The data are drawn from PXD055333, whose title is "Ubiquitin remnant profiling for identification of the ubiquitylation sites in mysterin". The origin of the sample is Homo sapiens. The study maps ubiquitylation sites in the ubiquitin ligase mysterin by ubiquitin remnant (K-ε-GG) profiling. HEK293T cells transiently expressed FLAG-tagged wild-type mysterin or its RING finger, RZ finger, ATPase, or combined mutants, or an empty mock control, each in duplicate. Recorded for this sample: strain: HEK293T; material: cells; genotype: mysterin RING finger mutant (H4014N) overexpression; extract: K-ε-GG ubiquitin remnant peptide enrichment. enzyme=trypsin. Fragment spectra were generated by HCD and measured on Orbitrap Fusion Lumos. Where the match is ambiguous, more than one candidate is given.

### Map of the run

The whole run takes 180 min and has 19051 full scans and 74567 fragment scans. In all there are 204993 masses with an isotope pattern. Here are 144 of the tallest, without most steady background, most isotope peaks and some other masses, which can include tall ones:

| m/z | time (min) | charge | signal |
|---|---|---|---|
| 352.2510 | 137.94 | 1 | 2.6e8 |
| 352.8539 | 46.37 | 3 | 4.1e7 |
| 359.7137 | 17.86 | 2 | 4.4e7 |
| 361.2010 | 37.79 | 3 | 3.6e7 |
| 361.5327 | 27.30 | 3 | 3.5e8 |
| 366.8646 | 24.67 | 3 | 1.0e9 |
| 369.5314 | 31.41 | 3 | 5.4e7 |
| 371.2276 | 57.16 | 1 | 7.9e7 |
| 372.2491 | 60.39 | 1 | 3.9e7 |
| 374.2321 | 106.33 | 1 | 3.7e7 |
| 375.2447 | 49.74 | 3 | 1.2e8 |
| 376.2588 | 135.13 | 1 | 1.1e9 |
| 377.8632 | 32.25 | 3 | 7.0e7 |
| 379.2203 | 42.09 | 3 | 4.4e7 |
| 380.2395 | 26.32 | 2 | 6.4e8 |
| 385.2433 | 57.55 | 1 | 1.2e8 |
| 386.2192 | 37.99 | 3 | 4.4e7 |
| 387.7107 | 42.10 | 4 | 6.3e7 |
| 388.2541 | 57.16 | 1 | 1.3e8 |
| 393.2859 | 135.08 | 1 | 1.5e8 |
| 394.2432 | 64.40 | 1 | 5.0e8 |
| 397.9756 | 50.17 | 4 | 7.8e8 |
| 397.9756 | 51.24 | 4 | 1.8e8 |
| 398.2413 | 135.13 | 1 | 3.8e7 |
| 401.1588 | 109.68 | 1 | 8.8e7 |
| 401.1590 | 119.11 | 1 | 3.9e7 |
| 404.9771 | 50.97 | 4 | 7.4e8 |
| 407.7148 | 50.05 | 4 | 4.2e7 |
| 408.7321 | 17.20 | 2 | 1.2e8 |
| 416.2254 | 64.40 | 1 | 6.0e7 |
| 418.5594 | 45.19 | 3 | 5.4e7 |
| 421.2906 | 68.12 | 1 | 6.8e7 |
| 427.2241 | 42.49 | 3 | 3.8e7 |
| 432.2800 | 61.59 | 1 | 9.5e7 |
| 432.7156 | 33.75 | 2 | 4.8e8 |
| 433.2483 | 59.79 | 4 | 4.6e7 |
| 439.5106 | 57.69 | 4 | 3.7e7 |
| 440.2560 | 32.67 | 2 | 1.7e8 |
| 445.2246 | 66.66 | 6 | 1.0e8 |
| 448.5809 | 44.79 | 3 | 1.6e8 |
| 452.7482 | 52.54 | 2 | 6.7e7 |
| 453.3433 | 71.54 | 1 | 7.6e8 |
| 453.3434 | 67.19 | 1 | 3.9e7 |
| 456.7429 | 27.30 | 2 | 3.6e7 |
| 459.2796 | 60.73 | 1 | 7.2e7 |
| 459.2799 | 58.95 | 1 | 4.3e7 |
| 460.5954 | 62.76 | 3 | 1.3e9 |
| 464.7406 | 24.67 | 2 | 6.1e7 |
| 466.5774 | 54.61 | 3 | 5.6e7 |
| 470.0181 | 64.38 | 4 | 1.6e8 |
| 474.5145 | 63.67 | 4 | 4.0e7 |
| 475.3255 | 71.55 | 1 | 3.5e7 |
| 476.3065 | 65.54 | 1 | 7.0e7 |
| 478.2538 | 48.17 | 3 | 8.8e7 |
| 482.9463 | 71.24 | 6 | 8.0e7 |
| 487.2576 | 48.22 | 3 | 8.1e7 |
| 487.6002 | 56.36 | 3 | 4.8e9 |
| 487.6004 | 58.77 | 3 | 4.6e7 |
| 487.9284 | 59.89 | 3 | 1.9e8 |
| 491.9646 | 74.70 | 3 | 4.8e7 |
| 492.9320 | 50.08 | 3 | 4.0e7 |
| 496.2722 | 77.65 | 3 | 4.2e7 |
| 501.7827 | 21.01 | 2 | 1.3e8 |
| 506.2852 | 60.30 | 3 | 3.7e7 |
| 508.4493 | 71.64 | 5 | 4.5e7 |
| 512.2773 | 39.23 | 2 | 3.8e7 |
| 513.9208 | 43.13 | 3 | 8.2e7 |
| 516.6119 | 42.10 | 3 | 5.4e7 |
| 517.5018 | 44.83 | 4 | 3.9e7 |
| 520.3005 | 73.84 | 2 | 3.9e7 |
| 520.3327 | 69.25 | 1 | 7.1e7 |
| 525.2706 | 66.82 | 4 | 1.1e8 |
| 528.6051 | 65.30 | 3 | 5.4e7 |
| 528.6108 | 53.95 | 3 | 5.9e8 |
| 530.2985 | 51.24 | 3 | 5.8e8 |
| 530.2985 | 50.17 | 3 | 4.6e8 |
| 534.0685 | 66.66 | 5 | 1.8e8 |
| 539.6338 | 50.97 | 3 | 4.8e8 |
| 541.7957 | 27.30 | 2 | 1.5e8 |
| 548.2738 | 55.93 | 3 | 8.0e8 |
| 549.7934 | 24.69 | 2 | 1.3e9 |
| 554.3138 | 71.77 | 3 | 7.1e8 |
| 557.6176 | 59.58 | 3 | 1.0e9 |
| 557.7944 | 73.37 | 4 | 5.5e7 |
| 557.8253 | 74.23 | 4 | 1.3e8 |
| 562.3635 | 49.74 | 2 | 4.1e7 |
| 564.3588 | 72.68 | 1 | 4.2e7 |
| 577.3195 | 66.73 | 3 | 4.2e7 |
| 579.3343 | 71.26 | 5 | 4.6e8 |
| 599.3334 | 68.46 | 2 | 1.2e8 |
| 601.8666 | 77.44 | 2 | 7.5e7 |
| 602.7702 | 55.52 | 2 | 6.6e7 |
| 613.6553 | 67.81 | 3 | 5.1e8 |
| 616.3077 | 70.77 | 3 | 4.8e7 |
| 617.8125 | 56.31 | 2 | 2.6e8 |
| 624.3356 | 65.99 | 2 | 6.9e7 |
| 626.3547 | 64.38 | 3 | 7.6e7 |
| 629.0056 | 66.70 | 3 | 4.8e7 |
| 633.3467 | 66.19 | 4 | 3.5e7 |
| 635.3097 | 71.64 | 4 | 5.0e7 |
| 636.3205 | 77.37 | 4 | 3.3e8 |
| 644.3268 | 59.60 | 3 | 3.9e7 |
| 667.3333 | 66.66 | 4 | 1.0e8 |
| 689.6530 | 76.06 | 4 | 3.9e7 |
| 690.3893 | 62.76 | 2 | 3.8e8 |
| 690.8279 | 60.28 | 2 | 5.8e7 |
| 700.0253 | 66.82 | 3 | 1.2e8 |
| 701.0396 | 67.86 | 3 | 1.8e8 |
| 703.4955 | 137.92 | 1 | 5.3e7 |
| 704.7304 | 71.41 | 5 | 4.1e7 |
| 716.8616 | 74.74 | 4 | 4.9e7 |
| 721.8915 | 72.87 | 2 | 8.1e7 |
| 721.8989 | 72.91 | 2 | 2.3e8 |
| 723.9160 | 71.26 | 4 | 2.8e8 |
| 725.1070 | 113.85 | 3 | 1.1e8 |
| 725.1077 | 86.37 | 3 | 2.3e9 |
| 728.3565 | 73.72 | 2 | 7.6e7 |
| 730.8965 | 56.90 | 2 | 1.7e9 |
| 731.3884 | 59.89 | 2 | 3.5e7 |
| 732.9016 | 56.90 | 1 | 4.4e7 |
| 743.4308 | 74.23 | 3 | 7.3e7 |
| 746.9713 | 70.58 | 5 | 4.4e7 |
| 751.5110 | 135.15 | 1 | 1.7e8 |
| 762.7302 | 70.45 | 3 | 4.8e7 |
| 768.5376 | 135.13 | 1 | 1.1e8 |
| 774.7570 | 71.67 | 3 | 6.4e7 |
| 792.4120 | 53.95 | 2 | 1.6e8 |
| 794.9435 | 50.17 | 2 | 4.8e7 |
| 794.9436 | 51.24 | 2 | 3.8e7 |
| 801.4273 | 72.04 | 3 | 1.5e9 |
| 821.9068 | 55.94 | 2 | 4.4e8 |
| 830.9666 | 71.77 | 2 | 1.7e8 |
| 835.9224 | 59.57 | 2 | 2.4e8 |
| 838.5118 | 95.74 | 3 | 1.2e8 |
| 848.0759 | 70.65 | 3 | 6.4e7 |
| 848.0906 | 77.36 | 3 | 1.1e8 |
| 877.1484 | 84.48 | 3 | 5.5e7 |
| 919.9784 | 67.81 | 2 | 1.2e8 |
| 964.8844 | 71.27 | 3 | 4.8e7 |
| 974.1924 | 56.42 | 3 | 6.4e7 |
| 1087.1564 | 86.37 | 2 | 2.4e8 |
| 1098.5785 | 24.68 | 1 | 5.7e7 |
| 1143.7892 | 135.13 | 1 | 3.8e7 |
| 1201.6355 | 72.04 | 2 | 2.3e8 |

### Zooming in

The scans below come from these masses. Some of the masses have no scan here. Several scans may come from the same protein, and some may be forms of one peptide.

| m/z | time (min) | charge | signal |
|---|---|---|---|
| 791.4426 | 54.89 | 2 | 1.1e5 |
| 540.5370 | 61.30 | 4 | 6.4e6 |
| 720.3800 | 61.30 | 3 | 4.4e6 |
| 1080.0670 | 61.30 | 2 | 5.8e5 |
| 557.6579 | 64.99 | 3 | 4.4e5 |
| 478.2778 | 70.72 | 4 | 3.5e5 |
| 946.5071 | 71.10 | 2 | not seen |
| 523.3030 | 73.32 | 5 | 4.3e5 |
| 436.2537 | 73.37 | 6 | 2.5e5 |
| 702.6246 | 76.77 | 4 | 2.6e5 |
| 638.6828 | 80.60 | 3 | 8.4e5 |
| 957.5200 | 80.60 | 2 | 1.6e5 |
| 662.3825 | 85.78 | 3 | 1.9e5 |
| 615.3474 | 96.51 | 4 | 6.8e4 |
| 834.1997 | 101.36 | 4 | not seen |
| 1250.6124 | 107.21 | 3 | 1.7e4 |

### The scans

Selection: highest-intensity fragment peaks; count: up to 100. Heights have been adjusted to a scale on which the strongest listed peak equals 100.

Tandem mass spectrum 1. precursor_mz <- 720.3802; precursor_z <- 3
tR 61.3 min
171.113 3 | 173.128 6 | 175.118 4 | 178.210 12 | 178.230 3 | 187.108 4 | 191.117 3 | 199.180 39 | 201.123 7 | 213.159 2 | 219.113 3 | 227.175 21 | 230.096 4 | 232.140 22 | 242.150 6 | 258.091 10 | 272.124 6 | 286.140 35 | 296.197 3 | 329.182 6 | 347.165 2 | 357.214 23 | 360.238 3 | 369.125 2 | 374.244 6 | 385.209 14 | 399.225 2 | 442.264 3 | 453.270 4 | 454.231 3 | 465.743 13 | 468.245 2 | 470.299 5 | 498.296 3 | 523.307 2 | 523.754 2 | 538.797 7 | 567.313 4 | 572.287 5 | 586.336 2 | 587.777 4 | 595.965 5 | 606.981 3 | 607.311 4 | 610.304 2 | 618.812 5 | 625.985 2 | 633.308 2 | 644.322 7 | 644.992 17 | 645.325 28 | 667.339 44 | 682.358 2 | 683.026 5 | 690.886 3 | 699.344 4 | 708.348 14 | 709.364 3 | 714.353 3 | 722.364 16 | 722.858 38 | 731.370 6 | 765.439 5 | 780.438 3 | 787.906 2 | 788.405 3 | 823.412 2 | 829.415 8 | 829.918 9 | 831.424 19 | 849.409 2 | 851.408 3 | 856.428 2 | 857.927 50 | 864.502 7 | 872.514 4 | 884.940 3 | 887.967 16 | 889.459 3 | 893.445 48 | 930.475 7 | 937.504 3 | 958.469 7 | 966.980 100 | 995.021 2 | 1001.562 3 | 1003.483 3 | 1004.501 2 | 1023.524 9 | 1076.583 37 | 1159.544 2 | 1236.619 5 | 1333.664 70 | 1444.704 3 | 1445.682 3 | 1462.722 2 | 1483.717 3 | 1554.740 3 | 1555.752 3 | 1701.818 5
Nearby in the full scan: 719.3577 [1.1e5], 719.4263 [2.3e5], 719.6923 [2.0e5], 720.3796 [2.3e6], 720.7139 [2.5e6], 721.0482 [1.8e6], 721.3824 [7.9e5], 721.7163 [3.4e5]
Interpreted peaks: 175.118: y1 +R, 360.238: y3 +GK, 523.307: y4 +Y, 765.439: y5 +K(+114.04), 864.502: y6 +V, 1076.583: y8 +PD, 538.797: y8^2, 1236.619: y9 +C(+57.02), 618.812: y9^2, 1333.664: y10 +P, 667.339: y10^2, 731.370: y11^2 +Q, 787.906: y12^2 +I, 831.424: y13^2 +S, 887.967: y14^2 +I, 937.504: y15^2 +V, 995.021: y16^2 +D, 1023.524: y17^2 +G, 171.113: b2 +LG, 286.140: b3 +D, 385.209: b4 +V, 498.296: b5 +I, 610.304: y9-17^2, 1444.704: y11-17, 722.364: y11-18^2, 722.858: y11-17^2, 567.313: b6-18, 357.214: a4, 470.299: a5, 272.124: int(GDV), 329.182: int(SIQ), 442.264: int(ISIQ), 788.405: y12^2 isotope
Rank 1: LGDVISIQPC(+57.02)PDVK(+114.04)YGKR
Certainty: good, 90%
Also possible: LGDVISIQPC(+57.02)PDVKYGK(+114.04)R (speculative, 5%)
Same sequence; the site is what is uncertain.

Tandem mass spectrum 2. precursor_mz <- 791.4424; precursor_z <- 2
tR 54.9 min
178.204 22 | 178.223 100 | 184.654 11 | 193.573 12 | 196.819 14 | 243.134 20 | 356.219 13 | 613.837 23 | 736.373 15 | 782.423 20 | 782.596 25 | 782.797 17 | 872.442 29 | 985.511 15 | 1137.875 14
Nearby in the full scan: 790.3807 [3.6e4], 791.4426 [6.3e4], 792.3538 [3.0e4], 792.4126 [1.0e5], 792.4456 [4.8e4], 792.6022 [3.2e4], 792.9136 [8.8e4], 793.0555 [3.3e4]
Interpreted peaks: 872.442: y6, 613.837: y9^2 +LQI, 243.134: b2 +LE, 356.219: b3 +I
Rank 1: LEILQIHTK(+114.04)NMK
Certainty: fair, 75%
Also possible: LEILQIHTKNMK(+114.04) (speculative, 15%)
Same sequence; the site is what is uncertain.

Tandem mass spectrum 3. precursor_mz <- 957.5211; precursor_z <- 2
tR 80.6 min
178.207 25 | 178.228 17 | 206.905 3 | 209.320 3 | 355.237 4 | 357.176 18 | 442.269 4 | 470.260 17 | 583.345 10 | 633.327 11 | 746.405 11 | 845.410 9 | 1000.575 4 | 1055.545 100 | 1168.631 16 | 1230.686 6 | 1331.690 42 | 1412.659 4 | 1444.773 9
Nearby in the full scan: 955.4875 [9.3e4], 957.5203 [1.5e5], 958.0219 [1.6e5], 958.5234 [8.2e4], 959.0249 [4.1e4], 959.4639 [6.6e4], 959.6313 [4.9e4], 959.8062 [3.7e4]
Interpreted peaks: 633.327: y4, 845.410: y6 +PD, 1055.545: y8 +PL, 1168.631: y9 +I, 1331.690: y10 +Y, 1444.773: y11 +I, 357.176: b3 +LDQ, 470.260: b4 +L, 583.345: b5 +I, 746.405: b6 +Y
Rank 1: LDQLIYIPLPDEK(+114.04)SR
Certainty: firm, 99%

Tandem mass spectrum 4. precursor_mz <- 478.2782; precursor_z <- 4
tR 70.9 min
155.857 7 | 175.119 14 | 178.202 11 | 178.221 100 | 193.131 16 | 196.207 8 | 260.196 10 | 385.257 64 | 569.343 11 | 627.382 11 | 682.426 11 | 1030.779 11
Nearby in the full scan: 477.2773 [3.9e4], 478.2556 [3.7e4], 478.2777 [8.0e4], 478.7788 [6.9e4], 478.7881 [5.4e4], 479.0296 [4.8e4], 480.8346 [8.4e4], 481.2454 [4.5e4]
Interpreted peaks: 175.119: y1 +R, 385.257: y3 +PL, 193.131: y3^2, 627.382: y5 +EL, 569.343: b5, 682.426: b6 +I
Rank 1: KQLAQIK(+114.04)EMVELPLR
Certainty: good, 90%

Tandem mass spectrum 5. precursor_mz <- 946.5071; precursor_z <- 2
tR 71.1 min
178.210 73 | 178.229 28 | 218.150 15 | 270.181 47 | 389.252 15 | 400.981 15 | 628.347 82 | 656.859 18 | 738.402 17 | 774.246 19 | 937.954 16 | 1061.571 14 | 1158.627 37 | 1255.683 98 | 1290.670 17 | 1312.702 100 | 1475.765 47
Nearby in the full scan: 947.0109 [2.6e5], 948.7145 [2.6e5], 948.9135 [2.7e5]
Interpreted peaks: 218.150: y2 +AK, 1061.571: y9, 1158.627: y10 +P, 1255.683: y11 +P, 628.347: y11^2, 1312.702: y12 +G, 656.859: y12^2, 1475.765: y13 +Y, 270.181: b3 +GVL
Rank 1: GVLFYGPPGC(+57.02)GK(+114.04)TLLAK
Certainty: good, 85%

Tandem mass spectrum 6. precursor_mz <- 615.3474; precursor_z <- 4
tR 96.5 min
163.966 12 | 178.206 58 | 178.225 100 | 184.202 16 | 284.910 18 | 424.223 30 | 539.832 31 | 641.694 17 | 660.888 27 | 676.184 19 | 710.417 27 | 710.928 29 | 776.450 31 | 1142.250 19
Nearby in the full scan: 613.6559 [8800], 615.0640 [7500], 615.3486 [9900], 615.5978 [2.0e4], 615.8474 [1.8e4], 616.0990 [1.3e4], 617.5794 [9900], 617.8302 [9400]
Interpreted peaks: 539.832: y9^2, 660.888: y11^2 +EL, 710.417: y12^2 +V, 424.223: b4
Rank 1: (-17.03)-QLAQIK(+114.04)EMVELPLRHPALFK
Certainty: tentative, 60%

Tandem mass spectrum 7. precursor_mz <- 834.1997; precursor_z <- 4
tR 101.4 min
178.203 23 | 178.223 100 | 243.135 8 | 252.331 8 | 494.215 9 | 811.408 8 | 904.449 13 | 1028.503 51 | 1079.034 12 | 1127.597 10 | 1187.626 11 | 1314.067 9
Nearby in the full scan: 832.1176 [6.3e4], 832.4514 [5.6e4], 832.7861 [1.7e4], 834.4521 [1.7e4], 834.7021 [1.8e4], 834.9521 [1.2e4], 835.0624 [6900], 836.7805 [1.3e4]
Interpreted peaks: 904.449: y7, 1187.626: y10 +LAV, 1028.503: y17^2, 1127.597: y19^2 +VV, 243.135: b2 +EL
Rank 1: ELLAALQK(+114.04)VVVPIYC(+57.02)TSFLAVEEDKQQK
Certainty: tentative, 60%

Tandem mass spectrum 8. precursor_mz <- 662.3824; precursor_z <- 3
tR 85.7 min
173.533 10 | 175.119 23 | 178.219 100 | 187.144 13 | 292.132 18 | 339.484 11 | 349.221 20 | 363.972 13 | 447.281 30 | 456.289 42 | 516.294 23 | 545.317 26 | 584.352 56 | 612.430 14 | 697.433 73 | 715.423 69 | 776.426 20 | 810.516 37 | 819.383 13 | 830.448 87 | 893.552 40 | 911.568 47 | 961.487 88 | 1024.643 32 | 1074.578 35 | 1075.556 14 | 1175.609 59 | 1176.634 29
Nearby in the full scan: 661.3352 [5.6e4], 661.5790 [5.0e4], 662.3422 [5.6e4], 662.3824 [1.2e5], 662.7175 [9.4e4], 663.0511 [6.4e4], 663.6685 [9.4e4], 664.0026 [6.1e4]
Interpreted peaks: 175.119: y1 +R, 545.317: y3 +K(+114.04)Q, 715.423: y5 +GL, 830.448: y6 +D, 961.487: y7 +M, 1074.578: y8 +L, 1175.609: y9 +T, 456.289: b4, 584.352: b5 +Q, 697.433: b6 +L, 349.221: b6^2, 810.516: b7 +L, 911.568: b8 +T, 1024.643: b9 +L, 893.552: b8-18, 447.281: b8-18^2
Rank 1: RIVSQLLTLMDGLK(+114.04)QR
Certainty: firm, 99%

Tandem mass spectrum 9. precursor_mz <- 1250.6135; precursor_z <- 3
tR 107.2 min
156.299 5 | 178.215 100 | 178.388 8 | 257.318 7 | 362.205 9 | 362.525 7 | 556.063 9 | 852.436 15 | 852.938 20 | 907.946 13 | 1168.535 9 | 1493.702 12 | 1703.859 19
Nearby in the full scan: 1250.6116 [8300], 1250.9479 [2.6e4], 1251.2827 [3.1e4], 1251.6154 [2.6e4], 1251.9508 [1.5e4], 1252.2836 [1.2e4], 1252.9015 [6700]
Interpreted peaks: 362.205: y4, 1493.702: y13, 1703.859: y15 +PI, 852.436: y15^2, 907.946: y16-17^2, 852.938: y15^2 isotope
Rank 1: LLEETQLDMNEFDNLLQPIIDTC(+57.02)TK(+114.04)DAISAGK
Certainty: tentative, 60%

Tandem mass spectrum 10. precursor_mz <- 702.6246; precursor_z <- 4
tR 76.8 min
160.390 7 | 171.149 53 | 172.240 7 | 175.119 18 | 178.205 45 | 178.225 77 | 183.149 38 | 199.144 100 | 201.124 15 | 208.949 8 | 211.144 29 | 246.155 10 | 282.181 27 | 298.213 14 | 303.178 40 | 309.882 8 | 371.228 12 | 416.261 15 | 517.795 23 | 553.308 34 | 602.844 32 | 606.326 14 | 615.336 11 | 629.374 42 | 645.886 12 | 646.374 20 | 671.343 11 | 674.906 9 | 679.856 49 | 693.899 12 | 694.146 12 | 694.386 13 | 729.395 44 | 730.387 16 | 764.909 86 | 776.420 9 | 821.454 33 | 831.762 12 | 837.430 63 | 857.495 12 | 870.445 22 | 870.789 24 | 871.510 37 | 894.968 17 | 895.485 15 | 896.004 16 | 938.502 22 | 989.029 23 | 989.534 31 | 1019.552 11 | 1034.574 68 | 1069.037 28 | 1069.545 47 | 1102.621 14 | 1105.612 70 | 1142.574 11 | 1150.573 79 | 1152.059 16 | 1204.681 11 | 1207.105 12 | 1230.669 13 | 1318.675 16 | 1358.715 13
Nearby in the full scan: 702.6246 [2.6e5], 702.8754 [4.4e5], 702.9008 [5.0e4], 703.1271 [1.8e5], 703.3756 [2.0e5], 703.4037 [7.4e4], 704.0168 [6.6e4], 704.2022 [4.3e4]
Interpreted peaks: 175.119: y1 +R, 246.155: y2 +A, 857.495: y6, 615.336: y9^2 +EDK, 1358.715: y10 +E, 679.856: y10^2, 729.395: y11^2 +V, 764.909: y12^2 +A, 821.454: y13^2 +L, 894.968: y14^2 +F, 938.502: y15^2 +S, 989.029: y16^2 +T, 1069.037: y17^2 +C(+57.02), 1150.573: y18^2 +Y, 1207.105: y19^2 +I, 837.430: y20^3 +P, 870.445: y21^3 +V, 199.144: b2 +VV, 298.213: b3 +V, 606.326: y9-18^2, 671.343: y10-17^2, 171.149: a2, 183.149: int(PI-28), 211.144: int(PI), 989.534: y16^2 isotope, 1069.545: y17^2 isotope
Rank 1: VVVPIYC(+57.02)TSFLAVEEDKQQK(+114.04)IAR
Certainty: good, 85%
Also possible: VVVPIYC(+57.02)TSFLAVEEDK(+114.04)QQKIAR (speculative, 10%)
Same sequence; the site is what is uncertain.

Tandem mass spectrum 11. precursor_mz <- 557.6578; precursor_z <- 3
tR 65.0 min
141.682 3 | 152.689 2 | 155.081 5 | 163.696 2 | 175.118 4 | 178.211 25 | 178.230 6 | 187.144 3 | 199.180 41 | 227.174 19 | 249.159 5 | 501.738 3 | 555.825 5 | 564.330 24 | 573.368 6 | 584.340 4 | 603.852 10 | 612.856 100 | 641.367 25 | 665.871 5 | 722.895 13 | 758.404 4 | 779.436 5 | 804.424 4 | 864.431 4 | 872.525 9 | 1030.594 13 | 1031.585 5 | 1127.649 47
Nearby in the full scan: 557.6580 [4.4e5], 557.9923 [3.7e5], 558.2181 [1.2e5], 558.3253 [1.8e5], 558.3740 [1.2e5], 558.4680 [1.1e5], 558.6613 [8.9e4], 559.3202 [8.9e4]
Interpreted peaks: 175.118: y1 +R, 573.368: y5, 872.525: y7 +GK(+114.04), 1030.594: y9 +GT, 1127.649: y10 +P, 564.330: y10^2, 612.856: y11^2 +P, 722.895: y13^2 +YG, 779.436: y14^2 +L, 227.174: b2 +LL, 641.367: b6, 603.852: y11-18^2, 199.180: a2, 155.081: int(GP)
Rank 1: LLYGPPGTGK(+114.04)TLIAR
Certainty: fair, 75%
Also possible: LLYGPPGTGK(+114.04)TLLAR (speculative, 20%)
These differ only by I and L, which have the same mass.

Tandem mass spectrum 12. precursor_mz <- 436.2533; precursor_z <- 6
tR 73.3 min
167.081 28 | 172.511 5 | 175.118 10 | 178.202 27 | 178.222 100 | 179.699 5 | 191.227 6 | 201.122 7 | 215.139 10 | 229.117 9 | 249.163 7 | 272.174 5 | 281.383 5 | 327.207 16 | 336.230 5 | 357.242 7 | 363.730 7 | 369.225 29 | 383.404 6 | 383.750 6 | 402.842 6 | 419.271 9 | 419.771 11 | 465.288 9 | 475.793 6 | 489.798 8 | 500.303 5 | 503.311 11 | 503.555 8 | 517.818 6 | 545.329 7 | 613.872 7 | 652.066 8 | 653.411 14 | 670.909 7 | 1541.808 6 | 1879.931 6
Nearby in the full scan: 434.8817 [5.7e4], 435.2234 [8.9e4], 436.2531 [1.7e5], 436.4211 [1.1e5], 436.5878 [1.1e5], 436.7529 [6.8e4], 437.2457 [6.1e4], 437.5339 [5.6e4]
Interpreted peaks: 175.118: y1 +R, 272.174: y2 +P, 369.225: y3 +P, 249.163: y4^2 +K, 653.411: y6 +GV, 327.207: y6^2, 383.750: y7^2 +I, 419.271: y8^2 +A, 613.872: y10^2 +FK(+114.04), 503.311: y13^3 +PAL
Rank 1: EMVELPLRHPALFK(+114.04)AIGVKPPR
Certainty: good, 90%

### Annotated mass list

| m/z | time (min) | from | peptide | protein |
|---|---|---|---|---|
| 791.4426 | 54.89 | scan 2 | LEILQIHTK(+114.04)NMK (site uncertain) | VCP |
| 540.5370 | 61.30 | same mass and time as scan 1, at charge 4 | LGDVISIQPC(+57.02)PDVK(+114.04)YGKR (site uncertain) | VCP |
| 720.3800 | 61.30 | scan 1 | LGDVISIQPC(+57.02)PDVK(+114.04)YGKR (site uncertain) | VCP |
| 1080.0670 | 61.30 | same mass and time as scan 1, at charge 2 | LGDVISIQPC(+57.02)PDVK(+114.04)YGKR (site uncertain) | VCP |
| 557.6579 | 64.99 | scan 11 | LLYGPPGTGK(+114.04)TLIAR (I or L uncertain) | VCP (or a close relative) |
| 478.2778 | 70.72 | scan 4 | KQLAQIK(+114.04)EMVELPLR | VCP |
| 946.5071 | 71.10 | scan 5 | GVLFYGPPGC(+57.02)GK(+114.04)TLLAK | VCP |
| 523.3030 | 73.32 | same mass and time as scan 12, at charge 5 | EMVELPLRHPALFK(+114.04)AIGVKPPR | VCP |
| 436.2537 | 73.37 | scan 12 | EMVELPLRHPALFK(+114.04)AIGVKPPR | VCP |
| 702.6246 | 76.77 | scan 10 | VVVPIYC(+57.02)TSFLAVEEDKQQK(+114.04)IAR (site uncertain) | CHERP |
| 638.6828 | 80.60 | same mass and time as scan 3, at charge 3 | LDQLIYIPLPDEK(+114.04)SR | VCP |
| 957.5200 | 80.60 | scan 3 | LDQLIYIPLPDEK(+114.04)SR | VCP |
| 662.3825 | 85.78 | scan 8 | RIVSQLLTLMDGLK(+114.04)QR | VCP |
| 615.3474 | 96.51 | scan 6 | (-17.03)-QLAQIK(+114.04)EMVELPLRHPALFK (uncertain) | VCP, if the peptide is right |
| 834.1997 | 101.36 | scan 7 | ELLAALQK(+114.04)VVVPIYC(+57.02)TSFLAVEEDKQQK (uncertain) | CHERP, if the peptide is right |
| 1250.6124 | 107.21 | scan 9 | LLEETQLDMNEFDNLLQPIIDTC(+57.02)TK(+114.04)DAISAGK (uncertain) | CHERP, if the peptide is right |

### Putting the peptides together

- Scans 1, 2, 3, 4, 5, 8, 11 and 12: 8 peptides of Transitional endoplasmic reticulum ATPase (VCP, P55072). These scans cover residues 96-113, 211-239, 242-256, 323-338, 378-389, 513-529 and 639-653 of its 806 residues. 1 of the peptides could also come from a close relative. Scan 6 may belong here too.